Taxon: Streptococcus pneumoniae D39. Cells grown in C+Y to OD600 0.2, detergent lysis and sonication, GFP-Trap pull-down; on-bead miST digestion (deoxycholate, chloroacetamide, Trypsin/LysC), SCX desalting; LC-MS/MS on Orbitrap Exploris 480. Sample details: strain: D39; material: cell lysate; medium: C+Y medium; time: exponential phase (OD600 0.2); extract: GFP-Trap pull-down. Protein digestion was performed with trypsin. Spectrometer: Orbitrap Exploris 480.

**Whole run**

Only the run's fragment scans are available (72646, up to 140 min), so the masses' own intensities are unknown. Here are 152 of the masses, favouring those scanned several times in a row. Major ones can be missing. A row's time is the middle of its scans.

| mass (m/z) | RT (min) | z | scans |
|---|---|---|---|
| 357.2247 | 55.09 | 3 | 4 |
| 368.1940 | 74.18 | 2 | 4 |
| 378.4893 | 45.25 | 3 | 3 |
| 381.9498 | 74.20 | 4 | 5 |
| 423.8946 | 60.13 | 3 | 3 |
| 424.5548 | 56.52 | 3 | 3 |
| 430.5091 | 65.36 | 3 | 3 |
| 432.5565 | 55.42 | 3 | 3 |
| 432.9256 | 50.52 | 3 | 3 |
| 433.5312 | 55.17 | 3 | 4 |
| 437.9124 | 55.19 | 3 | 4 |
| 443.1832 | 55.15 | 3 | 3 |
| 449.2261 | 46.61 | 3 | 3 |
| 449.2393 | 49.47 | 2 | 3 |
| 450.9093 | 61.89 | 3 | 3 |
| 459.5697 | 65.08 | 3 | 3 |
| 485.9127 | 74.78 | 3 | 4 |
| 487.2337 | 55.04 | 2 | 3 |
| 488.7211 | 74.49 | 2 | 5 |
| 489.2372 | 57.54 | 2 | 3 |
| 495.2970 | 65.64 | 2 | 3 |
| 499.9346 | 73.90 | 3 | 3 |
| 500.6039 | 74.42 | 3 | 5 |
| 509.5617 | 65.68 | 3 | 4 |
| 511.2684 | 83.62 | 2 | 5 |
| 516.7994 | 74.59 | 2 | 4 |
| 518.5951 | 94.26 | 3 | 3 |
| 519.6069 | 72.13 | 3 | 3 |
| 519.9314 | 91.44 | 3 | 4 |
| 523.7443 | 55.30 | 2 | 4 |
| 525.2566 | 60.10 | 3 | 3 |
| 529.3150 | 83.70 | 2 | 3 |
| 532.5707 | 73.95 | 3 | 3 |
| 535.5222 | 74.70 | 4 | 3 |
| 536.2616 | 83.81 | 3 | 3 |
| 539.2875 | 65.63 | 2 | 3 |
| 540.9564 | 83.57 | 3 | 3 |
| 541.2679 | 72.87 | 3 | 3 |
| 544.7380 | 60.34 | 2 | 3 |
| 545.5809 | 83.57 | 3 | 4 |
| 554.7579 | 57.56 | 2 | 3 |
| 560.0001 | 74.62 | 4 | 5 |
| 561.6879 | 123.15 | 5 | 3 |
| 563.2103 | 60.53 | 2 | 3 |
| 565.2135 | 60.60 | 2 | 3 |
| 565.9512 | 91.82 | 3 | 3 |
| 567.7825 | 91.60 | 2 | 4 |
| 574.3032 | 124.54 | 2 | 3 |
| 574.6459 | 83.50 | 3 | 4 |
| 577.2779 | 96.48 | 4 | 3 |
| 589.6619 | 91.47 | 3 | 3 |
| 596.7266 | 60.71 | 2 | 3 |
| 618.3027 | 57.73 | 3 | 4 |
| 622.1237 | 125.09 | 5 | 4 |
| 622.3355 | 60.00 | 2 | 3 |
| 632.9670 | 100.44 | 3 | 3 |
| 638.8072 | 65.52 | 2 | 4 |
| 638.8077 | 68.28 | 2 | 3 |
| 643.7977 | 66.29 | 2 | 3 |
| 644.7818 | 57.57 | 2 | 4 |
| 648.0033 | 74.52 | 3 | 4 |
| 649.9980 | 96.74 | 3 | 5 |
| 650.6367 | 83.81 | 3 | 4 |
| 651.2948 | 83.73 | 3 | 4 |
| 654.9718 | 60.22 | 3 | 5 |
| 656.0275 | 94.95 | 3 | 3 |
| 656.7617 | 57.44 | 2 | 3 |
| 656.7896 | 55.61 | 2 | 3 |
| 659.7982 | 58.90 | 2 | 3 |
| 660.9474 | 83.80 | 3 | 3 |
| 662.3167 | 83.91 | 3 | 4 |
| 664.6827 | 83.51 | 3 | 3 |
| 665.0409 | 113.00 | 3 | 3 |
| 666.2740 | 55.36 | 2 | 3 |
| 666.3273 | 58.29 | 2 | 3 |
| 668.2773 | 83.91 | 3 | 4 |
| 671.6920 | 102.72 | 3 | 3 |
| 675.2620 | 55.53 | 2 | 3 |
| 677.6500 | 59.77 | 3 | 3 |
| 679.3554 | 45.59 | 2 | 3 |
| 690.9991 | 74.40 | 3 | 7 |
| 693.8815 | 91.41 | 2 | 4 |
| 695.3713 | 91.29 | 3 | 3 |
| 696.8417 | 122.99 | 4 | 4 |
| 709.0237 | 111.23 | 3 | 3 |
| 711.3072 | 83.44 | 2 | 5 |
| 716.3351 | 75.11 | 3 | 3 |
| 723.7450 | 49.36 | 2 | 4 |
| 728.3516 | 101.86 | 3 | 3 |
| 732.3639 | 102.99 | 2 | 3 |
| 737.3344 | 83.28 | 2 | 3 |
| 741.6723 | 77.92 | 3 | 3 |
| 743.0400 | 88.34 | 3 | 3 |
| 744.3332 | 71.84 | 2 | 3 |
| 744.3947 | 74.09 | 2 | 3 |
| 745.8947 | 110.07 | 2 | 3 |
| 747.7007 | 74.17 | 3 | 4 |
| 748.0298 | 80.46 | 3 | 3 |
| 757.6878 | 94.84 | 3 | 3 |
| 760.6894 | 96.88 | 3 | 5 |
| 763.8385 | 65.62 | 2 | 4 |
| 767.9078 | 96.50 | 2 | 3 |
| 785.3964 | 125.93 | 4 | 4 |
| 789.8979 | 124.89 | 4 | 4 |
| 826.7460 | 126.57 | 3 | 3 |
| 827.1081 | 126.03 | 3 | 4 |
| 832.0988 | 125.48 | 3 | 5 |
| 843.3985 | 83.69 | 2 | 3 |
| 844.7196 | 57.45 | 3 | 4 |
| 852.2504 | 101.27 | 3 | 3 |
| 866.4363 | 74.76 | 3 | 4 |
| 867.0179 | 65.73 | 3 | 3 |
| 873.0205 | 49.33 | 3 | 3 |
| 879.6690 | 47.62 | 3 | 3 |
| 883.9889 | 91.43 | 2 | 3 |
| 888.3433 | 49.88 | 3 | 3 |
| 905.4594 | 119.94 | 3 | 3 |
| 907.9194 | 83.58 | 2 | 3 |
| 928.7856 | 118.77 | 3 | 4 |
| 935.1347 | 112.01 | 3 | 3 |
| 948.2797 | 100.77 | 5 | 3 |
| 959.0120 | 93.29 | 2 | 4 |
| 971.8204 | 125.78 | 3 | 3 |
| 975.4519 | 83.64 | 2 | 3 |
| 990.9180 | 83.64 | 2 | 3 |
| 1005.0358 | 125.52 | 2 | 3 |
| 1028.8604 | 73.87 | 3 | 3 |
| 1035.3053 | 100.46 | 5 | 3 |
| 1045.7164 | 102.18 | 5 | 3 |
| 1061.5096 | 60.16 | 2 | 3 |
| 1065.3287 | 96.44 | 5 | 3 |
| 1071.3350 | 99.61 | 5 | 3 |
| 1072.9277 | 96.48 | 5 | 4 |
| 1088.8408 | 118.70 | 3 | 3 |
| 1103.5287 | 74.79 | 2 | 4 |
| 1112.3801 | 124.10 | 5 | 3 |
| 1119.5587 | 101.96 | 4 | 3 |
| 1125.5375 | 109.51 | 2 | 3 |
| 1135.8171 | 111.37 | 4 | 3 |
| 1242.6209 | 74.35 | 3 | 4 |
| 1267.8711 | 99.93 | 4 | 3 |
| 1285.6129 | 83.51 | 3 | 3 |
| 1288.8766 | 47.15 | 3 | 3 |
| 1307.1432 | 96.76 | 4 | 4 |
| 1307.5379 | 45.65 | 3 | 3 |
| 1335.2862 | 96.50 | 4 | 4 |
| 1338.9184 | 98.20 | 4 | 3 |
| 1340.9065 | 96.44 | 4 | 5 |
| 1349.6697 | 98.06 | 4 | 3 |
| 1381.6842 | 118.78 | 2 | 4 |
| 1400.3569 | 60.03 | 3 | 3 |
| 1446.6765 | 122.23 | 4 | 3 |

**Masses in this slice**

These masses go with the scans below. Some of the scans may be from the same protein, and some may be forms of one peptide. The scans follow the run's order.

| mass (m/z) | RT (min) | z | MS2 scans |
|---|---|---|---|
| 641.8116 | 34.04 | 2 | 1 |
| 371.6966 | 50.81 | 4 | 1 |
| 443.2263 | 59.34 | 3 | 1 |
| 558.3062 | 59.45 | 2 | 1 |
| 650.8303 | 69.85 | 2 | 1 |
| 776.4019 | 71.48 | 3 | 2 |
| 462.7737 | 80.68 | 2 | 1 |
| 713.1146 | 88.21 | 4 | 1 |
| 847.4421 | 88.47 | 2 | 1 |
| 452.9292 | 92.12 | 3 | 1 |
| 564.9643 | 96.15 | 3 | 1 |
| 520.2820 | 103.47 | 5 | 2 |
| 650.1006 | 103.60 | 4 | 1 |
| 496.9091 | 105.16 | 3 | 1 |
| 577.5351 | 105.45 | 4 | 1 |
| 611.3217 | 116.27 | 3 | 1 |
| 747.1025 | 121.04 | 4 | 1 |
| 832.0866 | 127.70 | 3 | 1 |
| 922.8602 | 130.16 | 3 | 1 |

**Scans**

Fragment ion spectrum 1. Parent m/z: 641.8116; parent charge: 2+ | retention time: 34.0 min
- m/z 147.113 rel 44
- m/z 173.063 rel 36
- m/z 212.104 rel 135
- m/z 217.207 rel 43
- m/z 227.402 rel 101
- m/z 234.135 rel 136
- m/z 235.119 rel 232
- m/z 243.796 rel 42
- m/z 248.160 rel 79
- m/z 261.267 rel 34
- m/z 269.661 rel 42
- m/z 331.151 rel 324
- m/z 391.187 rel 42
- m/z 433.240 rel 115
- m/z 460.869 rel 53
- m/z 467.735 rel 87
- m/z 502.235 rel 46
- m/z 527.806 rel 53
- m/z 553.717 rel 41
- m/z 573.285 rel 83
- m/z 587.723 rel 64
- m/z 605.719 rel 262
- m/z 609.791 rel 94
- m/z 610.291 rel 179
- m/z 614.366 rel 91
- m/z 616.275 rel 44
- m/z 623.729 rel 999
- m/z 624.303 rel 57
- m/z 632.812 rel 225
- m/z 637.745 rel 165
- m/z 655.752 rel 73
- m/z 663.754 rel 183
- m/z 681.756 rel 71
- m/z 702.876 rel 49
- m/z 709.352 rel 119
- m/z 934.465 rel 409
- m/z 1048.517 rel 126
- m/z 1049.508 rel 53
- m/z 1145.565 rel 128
Explained peaks: 147.11 -> y1; 248.16 -> y2; 433.24 -> y4; 709.35 -> y6; 934.47 -> y8; 467.74 -> y8²⁺; 1048.52 -> y9; 1145.57 -> y10; 573.29 -> y10²⁺; 235.12 -> b2; 331.15 -> b3-H2O; 632.81 -> precursor-H2O²⁺
Call: HPNPQFEGQTK
Estimated probability: 0.99

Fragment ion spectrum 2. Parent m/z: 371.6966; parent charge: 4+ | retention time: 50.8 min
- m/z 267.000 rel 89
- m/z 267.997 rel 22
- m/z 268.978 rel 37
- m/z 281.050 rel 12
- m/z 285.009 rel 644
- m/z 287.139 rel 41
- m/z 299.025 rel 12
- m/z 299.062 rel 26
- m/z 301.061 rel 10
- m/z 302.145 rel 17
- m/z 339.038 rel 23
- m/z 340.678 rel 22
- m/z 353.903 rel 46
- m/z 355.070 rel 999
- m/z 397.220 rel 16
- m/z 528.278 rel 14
Explained peaks: 340.68 -> y5²⁺; 397.22 -> y6²⁺; 528.28 -> b4
Call: LREEYIEGYRR
Estimated probability: 0.90

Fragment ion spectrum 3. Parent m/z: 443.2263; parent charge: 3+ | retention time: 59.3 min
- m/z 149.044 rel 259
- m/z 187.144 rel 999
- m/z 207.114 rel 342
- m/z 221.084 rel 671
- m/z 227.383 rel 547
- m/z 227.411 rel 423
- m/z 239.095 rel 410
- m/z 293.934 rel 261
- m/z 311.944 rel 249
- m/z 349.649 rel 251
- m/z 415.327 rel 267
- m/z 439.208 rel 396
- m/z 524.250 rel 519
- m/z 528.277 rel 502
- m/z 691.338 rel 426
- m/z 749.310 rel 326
Explained peaks: 524.25 -> y4; 528.28 -> b4; 691.34 -> b5
Call: LREEYIEGYR
Estimated probability: 0.90

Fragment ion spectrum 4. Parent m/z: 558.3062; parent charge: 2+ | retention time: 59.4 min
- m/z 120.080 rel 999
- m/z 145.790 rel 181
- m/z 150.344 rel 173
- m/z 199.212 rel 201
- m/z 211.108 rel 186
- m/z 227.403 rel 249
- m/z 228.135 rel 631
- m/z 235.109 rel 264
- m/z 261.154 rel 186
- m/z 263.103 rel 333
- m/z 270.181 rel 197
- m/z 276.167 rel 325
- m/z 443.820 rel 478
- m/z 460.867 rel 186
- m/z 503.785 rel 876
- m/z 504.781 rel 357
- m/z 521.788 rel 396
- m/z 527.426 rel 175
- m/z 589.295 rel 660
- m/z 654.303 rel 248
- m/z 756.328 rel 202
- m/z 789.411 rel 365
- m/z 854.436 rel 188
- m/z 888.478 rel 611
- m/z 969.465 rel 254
Explained peaks: 276.17 -> y2; 589.30 -> y5; 789.41 -> y7; 888.48 -> y8; 228.14 -> b2; 211.11 -> b2-NH3
Call: VQVTVPTDTR
Estimated probability: 0.90

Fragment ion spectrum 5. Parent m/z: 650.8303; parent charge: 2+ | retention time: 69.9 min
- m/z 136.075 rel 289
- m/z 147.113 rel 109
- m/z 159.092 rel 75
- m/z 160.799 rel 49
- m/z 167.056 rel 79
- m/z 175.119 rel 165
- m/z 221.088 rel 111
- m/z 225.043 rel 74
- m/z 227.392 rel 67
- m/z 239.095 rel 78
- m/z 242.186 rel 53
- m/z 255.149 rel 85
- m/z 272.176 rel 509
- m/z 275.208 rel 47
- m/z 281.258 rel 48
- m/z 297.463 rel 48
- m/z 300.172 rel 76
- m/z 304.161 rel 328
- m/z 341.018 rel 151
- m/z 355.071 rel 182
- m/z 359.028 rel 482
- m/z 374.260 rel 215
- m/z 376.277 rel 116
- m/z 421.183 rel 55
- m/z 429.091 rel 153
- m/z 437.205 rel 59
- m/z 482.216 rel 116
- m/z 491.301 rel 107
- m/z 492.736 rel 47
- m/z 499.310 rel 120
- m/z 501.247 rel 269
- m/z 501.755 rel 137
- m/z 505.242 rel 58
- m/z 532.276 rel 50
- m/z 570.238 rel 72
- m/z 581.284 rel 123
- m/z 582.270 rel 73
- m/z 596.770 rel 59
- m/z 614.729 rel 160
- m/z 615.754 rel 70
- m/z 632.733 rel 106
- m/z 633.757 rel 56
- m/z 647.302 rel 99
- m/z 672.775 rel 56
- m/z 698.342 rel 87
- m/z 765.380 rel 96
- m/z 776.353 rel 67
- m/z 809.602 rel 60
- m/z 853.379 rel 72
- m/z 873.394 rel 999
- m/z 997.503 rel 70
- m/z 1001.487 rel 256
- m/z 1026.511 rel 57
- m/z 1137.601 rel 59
Explained peaks: 175.12 -> y1; 304.16 -> y2; 532.28 -> y4; 647.30 -> y5; 776.35 -> y6; 873.39 -> y7; 437.21 -> y7²⁺; 1001.49 -> y8; 501.25 -> y8²⁺; 300.17 -> b2; 997.50 -> b8; 492.74 -> y8-NH3²⁺; 272.18 -> a2; 242.19 -> int(IK); 159.09 -> immonium W
Call: WIKPEDLDER
Estimated probability: 0.99

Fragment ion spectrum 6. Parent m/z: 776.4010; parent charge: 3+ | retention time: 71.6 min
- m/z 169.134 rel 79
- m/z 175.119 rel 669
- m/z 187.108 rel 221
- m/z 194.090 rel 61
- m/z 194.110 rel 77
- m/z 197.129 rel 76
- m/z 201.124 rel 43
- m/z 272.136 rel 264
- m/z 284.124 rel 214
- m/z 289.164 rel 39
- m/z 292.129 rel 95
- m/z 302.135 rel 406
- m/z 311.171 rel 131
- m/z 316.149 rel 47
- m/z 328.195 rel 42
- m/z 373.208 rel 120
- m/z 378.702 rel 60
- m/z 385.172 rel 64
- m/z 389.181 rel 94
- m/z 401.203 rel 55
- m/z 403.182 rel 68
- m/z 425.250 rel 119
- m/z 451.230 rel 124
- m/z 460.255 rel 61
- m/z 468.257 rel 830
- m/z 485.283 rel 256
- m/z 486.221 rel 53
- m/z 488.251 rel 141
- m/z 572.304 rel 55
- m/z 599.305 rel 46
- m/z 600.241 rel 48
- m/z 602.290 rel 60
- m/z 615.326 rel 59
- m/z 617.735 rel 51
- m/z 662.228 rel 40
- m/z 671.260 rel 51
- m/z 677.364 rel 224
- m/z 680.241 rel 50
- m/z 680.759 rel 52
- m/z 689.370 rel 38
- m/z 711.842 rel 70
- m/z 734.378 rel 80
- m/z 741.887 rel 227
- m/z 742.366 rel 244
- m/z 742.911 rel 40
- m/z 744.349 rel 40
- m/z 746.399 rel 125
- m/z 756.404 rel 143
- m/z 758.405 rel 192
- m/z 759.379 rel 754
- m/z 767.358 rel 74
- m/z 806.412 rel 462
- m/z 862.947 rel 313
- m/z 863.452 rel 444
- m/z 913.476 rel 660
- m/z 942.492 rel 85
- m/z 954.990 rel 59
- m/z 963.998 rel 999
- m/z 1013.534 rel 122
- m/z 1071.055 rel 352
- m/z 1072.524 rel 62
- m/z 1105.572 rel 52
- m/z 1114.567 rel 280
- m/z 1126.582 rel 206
Explained peaks: 175.12 -> y1; 485.28 -> y4; 756.40 -> y7; 378.70 -> y7²⁺; 1126.58 -> y11; 677.36 -> y13²⁺; 741.89 -> y14²⁺; 806.41 -> y15²⁺; 862.95 -> y16²⁺; 913.48 -> y17²⁺; 964.00 -> y18²⁺; 1013.53 -> y19²⁺; 1071.06 -> y20²⁺; 1114.57 -> y21²⁺; 187.11 -> b2; 302.14 -> b3; 401.20 -> b4; 468.26 -> y4-NH3; 954.99 -> y18-H2O²⁺; 284.12 -> b3-H2O; 373.21 -> a4; 201.12 -> int(VT); 311.17 -> int(PNV); 316.15 -> int(DVT); 403.18 -> int(SDVT); 863.45 -> y16²⁺+i
Call: VSDVTTLEEARPATTPSSPNVR
Estimated probability: 0.99

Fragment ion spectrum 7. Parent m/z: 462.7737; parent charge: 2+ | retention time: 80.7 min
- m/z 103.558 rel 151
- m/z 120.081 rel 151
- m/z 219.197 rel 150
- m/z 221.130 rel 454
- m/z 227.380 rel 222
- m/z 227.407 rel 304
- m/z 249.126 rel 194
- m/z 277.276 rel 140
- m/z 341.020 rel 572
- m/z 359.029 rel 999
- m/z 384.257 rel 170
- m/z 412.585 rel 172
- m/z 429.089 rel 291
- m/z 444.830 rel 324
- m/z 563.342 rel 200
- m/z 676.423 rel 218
Explained peaks: 563.34 -> y5; 676.42 -> y6; 249.13 -> b2; 221.13 -> a2; 120.08 -> immonium F
Call: TFITTLTK
Estimated probability: 0.90

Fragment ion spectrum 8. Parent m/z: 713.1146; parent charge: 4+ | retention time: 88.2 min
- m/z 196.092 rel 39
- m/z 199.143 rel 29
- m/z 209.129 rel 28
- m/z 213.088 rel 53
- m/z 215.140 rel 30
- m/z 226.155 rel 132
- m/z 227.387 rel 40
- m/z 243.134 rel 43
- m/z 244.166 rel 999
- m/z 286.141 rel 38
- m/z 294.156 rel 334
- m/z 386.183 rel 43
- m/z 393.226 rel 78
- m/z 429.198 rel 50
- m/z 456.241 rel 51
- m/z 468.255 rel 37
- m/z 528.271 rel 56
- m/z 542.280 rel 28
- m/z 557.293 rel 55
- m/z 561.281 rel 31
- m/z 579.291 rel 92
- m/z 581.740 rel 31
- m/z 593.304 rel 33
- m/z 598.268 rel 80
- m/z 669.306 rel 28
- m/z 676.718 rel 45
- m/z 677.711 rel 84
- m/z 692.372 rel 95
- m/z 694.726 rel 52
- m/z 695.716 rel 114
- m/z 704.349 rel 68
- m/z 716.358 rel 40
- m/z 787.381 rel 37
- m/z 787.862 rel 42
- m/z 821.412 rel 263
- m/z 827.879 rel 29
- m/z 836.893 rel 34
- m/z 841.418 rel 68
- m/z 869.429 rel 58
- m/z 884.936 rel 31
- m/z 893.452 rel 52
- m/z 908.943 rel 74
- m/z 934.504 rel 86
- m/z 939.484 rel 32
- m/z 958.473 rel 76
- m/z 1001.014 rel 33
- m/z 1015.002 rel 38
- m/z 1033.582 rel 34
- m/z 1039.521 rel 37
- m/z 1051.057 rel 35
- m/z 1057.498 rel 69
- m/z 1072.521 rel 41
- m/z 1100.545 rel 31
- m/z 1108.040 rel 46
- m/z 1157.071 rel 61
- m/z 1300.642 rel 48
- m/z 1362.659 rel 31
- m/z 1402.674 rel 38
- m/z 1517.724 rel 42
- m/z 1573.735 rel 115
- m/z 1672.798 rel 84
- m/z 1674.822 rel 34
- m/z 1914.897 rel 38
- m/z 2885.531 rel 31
Explained peaks: 244.17 -> y2; 456.24 -> y4; 557.29 -> y5; 704.35 -> y6; 841.42 -> y7; 1300.64 -> y12; 908.94 -> y17²⁺; 958.47 -> y18²⁺; 1015.00 -> y19²⁺; 294.16 -> b3; 393.23 -> b4; 579.29 -> b6; 692.37 -> b7; 821.41 -> b8; 934.50 -> b9; 1033.58 -> b10; 869.43 -> b25³⁺; 226.16 -> y2-H2O; 561.28 -> b6-H2O; 199.14 -> int(VV); 213.09 -> int(PD); 215.14 -> int(LE-CO); 243.13 -> int(LE); 286.14 -> int(VAD); 386.18 -> int(HFT); 429.20 -> int(ADLE)
Call: GHVVADLEIVGDTDKTGTTVHFTPDPK
Estimated probability: 0.99

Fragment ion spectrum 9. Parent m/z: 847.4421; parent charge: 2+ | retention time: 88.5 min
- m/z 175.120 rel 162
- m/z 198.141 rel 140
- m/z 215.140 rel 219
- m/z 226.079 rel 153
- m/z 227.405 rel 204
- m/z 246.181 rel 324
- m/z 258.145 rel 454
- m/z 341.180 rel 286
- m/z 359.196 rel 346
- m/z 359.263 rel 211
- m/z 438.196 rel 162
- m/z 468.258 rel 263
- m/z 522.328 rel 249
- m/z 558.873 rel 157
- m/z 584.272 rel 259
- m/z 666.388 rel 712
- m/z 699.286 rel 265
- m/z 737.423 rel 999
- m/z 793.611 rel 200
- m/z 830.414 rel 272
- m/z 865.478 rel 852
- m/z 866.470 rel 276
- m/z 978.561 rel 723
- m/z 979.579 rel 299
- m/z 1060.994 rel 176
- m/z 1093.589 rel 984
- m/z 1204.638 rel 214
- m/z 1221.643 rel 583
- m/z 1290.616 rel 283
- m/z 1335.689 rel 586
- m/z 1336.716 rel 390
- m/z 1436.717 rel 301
Explained peaks: 246.18 -> y2; 359.26 -> y3; 522.33 -> y4; 666.39 -> y6; 737.42 -> y7; 865.48 -> y8; 978.56 -> y9; 1093.59 -> y10; 1221.64 -> y11; 1335.69 -> y12; 258.15 -> b3; 359.20 -> b4; 341.18 -> b4-H2O; 584.27 -> b6-NH3; 699.29 -> b7-NH3; 215.14 -> int(LT)
Call: SGLTNQDLQAGSYLVK
Estimated probability: 0.99

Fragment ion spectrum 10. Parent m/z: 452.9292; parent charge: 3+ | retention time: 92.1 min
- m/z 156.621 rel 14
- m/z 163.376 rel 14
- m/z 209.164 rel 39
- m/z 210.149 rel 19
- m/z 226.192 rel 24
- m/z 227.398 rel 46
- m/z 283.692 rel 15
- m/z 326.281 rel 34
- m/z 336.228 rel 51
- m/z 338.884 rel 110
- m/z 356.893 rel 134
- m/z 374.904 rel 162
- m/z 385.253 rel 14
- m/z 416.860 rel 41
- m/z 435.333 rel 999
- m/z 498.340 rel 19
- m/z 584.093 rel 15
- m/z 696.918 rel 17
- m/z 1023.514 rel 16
Explained peaks: 385.25 -> y3; 498.34 -> y4
Call: NREFQAILPIR
Estimated probability: 0.60
Close rivals: another sequence or form, probability 0.40

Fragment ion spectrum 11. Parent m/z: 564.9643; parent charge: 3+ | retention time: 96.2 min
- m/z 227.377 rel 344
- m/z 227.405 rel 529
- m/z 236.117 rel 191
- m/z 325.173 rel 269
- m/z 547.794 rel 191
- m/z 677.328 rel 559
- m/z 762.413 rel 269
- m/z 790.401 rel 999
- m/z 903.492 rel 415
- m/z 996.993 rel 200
Explained peaks: 677.33 -> b5; 790.40 -> b6; 903.49 -> b7; 762.41 -> a6
Call: DYREIILSQDALEK
Estimated probability: 0.60
Close rivals: another sequence or form, probability 0.40

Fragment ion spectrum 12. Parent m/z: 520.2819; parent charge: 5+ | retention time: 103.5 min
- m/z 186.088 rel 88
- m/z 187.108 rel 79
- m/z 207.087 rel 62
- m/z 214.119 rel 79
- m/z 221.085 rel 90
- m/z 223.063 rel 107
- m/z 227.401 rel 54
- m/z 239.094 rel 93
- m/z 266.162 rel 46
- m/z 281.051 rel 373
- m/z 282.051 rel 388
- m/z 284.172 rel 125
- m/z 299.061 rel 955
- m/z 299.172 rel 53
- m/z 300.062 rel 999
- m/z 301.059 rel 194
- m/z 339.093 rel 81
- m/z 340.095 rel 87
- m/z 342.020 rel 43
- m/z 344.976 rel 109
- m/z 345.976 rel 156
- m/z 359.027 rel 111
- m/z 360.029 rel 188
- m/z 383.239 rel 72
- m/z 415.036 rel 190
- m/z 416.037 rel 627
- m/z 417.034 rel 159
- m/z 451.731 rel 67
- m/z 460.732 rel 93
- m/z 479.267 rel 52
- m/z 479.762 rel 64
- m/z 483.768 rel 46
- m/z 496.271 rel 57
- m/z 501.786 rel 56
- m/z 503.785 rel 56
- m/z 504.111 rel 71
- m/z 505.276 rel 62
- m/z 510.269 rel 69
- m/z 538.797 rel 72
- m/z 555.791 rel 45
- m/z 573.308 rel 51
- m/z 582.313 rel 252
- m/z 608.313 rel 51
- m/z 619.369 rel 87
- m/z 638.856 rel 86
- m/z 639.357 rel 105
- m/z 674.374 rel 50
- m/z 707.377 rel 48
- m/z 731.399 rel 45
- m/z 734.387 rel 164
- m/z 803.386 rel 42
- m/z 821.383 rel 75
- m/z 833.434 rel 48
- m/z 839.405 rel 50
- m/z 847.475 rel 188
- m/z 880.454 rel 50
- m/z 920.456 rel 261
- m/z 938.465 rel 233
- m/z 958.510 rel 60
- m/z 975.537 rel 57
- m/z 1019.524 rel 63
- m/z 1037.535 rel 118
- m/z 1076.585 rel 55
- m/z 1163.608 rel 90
Explained peaks: 284.17 -> y2; 383.24 -> y3; 619.37 -> y5; 734.39 -> y6; 847.48 -> y7; 975.54 -> y8; 1076.59 -> y9; 538.80 -> y9²⁺; 1163.61 -> y10; 582.31 -> y10²⁺; 638.86 -> y11²⁺; 674.37 -> y12²⁺; 731.40 -> y13²⁺; 833.43 -> y25³⁺; 187.11 -> b2; 608.31 -> b7; 707.38 -> b8; 938.47 -> b11; 1037.54 -> b12; 266.16 -> y2-H2O; 958.51 -> y8-NH3; 479.27 -> y8-H2O²⁺; 479.76 -> y8-NH3²⁺; 573.31 -> y10-H2O²⁺; 920.46 -> b11-H2O; 460.73 -> b11-H2O²⁺; 1019.52 -> b12-H2O; 510.27 -> b12-H2O²⁺; 214.12 -> int(GVG); 299.17 -> int(NAL); 639.36 -> y11²⁺+i
Call: VSGGLHGVGSSVVNALSTQLDVHVHK
Estimated probability: 0.99

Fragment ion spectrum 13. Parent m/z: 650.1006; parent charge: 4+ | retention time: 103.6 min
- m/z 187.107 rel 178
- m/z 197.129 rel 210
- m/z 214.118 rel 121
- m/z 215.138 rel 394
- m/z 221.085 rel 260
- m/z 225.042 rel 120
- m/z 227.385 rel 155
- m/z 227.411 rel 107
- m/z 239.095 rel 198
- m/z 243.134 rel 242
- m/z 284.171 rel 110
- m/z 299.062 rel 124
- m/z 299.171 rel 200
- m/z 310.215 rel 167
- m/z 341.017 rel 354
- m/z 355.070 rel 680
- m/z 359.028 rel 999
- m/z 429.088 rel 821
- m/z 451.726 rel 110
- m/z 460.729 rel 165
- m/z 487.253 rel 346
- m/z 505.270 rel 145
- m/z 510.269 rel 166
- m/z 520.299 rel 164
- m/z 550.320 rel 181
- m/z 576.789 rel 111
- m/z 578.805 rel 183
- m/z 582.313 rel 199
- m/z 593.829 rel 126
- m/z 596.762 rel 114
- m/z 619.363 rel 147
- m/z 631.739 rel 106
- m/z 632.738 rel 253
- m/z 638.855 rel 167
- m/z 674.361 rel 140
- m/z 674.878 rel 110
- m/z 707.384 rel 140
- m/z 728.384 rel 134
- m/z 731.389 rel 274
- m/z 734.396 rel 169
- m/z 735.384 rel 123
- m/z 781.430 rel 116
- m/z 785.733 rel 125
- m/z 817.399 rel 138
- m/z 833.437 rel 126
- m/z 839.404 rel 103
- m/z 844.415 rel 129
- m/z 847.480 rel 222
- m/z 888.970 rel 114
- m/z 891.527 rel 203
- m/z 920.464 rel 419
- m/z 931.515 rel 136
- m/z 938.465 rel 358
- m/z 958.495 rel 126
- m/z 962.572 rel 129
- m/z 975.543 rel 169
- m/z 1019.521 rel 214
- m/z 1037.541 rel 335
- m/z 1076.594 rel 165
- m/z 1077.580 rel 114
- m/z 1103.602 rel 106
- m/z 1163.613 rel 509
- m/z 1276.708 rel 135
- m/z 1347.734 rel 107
Same neutral mass as scan 12, at another charge and at about the same time. Recurring here: scan 12's y8, y9, y10, y10²⁺, y11²⁺, y12²⁺, y13²⁺ and y25³⁺.
Explained peaks: 284.17 -> y2; 520.30 -> y4; 619.36 -> y5; 734.40 -> y6; 847.48 -> y7; 975.54 -> y8; 1076.59 -> y9; 1163.61 -> y10; 582.31 -> y10²⁺; 1276.71 -> y11; 638.86 -> y11²⁺; 1347.73 -> y12; 674.36 -> y12²⁺; 731.39 -> y13²⁺; 833.44 -> y25³⁺; 187.11 -> b2; 707.38 -> b8; 938.47 -> b11; 1037.54 -> b12; 958.50 -> y8-NH3; 920.46 -> b11-H2O; 460.73 -> b11-H2O²⁺; 1019.52 -> b12-H2O; 510.27 -> b12-H2O²⁺; 214.12 -> int(GVG); 299.17 -> int(NAL)
Call: VSGGLHGVGSSVVNALSTQLDVHVHK
Estimated probability: 0.99

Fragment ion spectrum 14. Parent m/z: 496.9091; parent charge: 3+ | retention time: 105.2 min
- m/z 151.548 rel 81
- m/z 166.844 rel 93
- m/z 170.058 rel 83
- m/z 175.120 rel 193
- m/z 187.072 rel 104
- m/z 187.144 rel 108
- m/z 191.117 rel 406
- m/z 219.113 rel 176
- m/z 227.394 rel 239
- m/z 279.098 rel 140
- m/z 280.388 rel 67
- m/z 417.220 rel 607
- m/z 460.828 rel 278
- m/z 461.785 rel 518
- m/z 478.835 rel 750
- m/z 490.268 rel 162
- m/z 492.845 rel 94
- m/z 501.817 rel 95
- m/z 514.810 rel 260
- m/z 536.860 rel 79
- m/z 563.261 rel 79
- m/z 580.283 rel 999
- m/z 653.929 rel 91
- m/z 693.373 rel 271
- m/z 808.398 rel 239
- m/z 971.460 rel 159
Explained peaks: 175.12 -> y1; 417.22 -> y3; 580.28 -> y4; 693.37 -> y5; 808.40 -> y6; 971.46 -> y7; 219.11 -> b2; 563.26 -> y4-NH3; 191.12 -> a2; 187.07 -> int(EG); 279.10 -> int(YD)
Call: AFEGLYDLYNQR
Estimated probability: 0.99

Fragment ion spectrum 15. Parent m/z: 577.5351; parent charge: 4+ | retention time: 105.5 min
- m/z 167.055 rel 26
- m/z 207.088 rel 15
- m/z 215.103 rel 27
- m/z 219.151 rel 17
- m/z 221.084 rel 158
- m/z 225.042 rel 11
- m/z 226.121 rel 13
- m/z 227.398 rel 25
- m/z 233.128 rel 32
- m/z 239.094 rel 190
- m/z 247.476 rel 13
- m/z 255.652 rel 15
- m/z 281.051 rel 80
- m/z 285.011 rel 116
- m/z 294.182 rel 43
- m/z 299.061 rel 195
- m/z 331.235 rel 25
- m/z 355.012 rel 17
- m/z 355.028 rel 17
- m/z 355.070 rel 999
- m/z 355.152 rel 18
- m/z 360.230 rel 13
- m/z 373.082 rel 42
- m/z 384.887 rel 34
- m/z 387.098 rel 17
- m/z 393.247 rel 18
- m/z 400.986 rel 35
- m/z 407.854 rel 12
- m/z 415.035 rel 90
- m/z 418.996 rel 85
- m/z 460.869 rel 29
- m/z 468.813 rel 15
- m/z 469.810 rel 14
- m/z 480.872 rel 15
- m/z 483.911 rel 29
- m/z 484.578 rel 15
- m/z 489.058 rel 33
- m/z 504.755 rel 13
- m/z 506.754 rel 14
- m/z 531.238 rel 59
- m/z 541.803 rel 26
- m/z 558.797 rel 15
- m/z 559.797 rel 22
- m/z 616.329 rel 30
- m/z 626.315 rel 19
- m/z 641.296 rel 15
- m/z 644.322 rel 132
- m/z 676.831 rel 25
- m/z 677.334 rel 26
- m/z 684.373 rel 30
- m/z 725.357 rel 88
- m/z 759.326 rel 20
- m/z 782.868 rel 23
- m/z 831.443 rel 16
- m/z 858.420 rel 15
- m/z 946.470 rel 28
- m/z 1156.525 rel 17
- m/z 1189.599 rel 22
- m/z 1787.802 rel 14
Explained peaks: 294.18 -> y2; 393.25 -> y3; 684.37 -> y6; 831.44 -> y7; 946.47 -> y8; 1189.60 -> y10; 676.83 -> y11²⁺; 725.36 -> y12²⁺; 483.91 -> y12³⁺; 782.87 -> y13²⁺; 531.24 -> b5; 644.32 -> b6; 858.42 -> b8; 626.32 -> b6-H2O; 616.33 -> a6; 677.33 -> y11²⁺+i
Call: KTDGEIVDPYDKDFSGFVFK
Estimated probability: 0.99

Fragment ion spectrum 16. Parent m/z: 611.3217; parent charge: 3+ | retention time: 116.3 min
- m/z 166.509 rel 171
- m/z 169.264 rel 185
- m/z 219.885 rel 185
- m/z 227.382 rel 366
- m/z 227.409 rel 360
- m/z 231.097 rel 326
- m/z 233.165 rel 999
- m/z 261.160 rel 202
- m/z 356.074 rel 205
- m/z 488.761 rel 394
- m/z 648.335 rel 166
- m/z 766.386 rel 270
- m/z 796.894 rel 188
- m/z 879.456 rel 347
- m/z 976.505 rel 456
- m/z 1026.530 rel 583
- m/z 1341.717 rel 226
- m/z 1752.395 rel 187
Explained peaks: 879.46 -> y7; 1026.53 -> y8; 1341.72 -> y11; 261.16 -> b2; 233.17 -> a2; 231.10 -> int(TE)
Call: IFTETTIFDFDKLNK
Estimated probability: 0.90

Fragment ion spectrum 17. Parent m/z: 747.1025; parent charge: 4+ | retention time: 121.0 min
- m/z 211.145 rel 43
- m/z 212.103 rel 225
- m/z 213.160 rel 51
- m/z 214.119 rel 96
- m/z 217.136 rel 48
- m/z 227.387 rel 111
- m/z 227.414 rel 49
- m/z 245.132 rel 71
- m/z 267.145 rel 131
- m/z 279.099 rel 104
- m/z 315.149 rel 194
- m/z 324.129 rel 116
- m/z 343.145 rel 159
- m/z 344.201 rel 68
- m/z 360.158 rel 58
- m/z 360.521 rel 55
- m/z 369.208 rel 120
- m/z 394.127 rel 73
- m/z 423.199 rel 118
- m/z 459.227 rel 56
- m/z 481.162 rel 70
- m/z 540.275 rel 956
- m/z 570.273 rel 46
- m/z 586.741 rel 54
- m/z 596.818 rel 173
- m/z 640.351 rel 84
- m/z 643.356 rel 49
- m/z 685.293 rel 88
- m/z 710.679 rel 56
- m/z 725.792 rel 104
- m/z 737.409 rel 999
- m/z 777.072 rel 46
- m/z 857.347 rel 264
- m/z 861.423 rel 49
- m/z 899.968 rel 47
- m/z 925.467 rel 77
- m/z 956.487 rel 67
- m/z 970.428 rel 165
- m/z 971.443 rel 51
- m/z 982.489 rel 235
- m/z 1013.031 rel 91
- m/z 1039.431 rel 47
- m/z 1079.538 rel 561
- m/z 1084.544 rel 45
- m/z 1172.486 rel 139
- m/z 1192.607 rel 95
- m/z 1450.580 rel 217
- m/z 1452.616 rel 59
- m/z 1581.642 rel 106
Explained peaks: 640.35 -> y6; 214.12 -> y6³⁺; 737.41 -> y7; 369.21 -> y7²⁺; 925.47 -> y9; 982.49 -> y10; 1079.54 -> y11; 540.28 -> y11²⁺; 360.52 -> y11³⁺; 1192.61 -> y12; 596.82 -> y12²⁺; 324.13 -> b3; 423.20 -> b4; 212.10 -> b4²⁺; 570.27 -> b5; 685.29 -> b6; 343.15 -> b6²⁺; 857.35 -> b8; 970.43 -> b9; 1172.49 -> b11; 586.74 -> b11²⁺; 1450.58 -> b13; 725.79 -> b13²⁺; 1581.64 -> b14; 1039.43 -> b10-H2O; 211.15 -> int(LP); 213.16 -> int(IV); 217.14 -> int(MI-CO); 245.13 -> int(MI); 279.10 -> int(DY); 344.20 -> int(MIV); 360.16 -> int(DMI); 394.13 -> int(DYD); 459.23 -> int(DMIV)
Call: ADHVFDGDLSDYDMIVLPGGMPGSAHLR
Estimated probability: 0.99

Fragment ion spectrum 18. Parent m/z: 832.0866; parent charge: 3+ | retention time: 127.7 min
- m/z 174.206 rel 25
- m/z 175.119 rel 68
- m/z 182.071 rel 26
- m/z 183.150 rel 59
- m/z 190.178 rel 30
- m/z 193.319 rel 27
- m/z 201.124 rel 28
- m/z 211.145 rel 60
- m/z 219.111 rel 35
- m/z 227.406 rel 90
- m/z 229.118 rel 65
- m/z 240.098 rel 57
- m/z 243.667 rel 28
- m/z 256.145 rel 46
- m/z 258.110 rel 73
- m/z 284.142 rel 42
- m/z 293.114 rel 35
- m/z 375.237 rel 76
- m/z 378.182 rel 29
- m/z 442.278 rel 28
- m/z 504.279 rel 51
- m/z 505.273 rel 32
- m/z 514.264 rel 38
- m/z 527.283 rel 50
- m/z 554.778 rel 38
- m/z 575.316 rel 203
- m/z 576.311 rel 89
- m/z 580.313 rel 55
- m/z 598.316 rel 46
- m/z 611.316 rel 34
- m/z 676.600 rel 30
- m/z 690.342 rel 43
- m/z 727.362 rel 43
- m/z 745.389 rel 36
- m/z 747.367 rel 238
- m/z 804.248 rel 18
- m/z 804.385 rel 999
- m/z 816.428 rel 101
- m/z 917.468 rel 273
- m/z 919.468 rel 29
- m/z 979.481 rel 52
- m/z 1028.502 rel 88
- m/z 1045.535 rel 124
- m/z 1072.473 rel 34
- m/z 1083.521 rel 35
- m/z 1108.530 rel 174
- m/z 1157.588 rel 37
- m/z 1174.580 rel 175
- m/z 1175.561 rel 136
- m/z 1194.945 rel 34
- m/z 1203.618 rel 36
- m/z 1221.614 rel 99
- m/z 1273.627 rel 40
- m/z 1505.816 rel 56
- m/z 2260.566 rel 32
Explained peaks: 175.12 -> y1; 375.24 -> y3; 504.28 -> y4; 575.32 -> y5; 690.34 -> y6; 747.37 -> y7; 804.39 -> y8; 917.47 -> y9; 1045.54 -> y10; 1174.58 -> y11; 1273.63 -> y12; 527.28 -> b6; 598.32 -> b7; 745.39 -> b8; 816.43 -> b9; 979.48 -> b10; 1108.53 -> b11; 1221.61 -> b12; 1028.50 -> y10-NH3; 514.26 -> y10-H2O²⁺; 580.31 -> b7-H2O; 1203.62 -> b12-H2O; 201.12 -> int(SL); 219.11 -> int(AF); 229.12 -> int(VE); 240.10 -> int(EQ-H2O); 258.11 -> int(EQ); 293.11 -> int(YE)
Call: GPSTALAFAYELVEQLGGDAESLR
Estimated probability: 0.99

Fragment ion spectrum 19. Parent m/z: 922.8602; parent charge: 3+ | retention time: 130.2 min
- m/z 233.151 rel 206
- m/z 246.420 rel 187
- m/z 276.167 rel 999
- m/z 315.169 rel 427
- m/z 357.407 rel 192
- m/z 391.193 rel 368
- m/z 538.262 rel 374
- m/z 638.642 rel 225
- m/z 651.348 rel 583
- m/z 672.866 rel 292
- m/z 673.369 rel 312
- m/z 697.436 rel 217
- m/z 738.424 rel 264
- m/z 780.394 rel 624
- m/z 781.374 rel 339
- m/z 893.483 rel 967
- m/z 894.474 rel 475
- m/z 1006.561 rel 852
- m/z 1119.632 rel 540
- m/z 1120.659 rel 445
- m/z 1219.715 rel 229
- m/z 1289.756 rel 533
Explained peaks: 276.17 -> y2; 391.19 -> y3; 538.26 -> y4; 651.35 -> y5; 780.39 -> y6; 893.48 -> y7; 1006.56 -> y8; 1119.63 -> y9; 1289.76 -> y11; 315.17 -> b3
Call: NSLFGFLGGAVVTVIAVLLIELFDTR isolated at M+2
Estimated probability: 0.90

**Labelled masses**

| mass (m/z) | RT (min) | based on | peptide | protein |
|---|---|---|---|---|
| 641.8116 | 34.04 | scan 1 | HPNPQFEGQTK | gyrB |
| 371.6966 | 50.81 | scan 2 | LREEYIEGYRR | SPD_1303 |
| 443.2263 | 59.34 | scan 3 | LREEYIEGYR | SPD_1303 |
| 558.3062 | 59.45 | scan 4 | VQVTVPTDTR | cps2C |
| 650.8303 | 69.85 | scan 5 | WIKPEDLDER | prfC |
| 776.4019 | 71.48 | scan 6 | VSDVTTLEEARPATTPSSPNVR | cps2C |
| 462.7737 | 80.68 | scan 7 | TFITTLTK | uvrB |
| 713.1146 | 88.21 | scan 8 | GHVVADLEIVGDTDKTGTTVHFTPDPK | gyrB |
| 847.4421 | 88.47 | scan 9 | SGLTNQDLQAGSYLVK | cps2C |
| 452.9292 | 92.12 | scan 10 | NREFQAILPIR (uncertain) | gyrB, if the peptide is right |
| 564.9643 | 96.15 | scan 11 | DYREIILSQDALEK (uncertain) | cps2C, if the peptide is right |
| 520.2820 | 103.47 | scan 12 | VSGGLHGVGSSVVNALSTQLDVHVHK | gyrB |
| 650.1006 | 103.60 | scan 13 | VSGGLHGVGSSVVNALSTQLDVHVHK | gyrB |
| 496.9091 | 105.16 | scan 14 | AFEGLYDLYNQR | prfC |
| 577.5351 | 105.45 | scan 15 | KTDGEIVDPYDKDFSGFVFK | prfC |
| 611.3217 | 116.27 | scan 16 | IFTETTIFDFDKLNK | gyrB |
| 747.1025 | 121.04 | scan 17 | ADHVFDGDLSDYDMIVLPGGMPGSAHLR | 4-methyl-5(B-hydroxyethyl)-thiazole monophosphate biosynthesis protein, putative (A0A0H2ZPQ4) |
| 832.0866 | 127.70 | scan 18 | GPSTALAFAYELVEQLGGDAESLR | 4-methyl-5(B-hydroxyethyl)-thiazole monophosphate biosynthesis protein, putative (A0A0H2ZPQ4) |
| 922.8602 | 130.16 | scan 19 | NSLFGFLGGAVVTVIAVLLIELFDTR isolated at M+2 | cps2C |

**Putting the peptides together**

- Scans 1, 8, 12, 13 and 16: 4 peptides of DNA gyrase subunit B (gyrB, P0A4L9). These scans cover residues 118-143, 155-196 and 336-346 of its 648 residues. Scan 10 may belong here too.
- Scans 2 and 3: 2 peptides of UPF0291 protein SPD_1303 (SPD_1303, Q04JM9). These scans cover residues 32-42 of its 85 residues.
- Scans 4, 6, 9 and 19: 4 peptides of Capsular polysaccharide biosynthesis protein CpsC (cps2C, Q9ZII7). These scans cover residues 65-80, 112-121, 156-177 and 179-204 of its 230 residues. Scan 11 may belong here too.
- Scans 5, 14 and 15: 3 peptides of Peptide chain release factor 3 (prfC, Q04M39). These scans cover residues 175-186, 272-291 and 463-472 of its 514 residues.
- Scans 17 and 18: 2 peptides of 4-methyl-5(B-hydroxyethyl)-thiazole monophosphate biosynthesis protein, putative (SPD_0707, A0A0H2ZPQ4). These scans cover residues 50-77 and 148-171 of its 184 residues.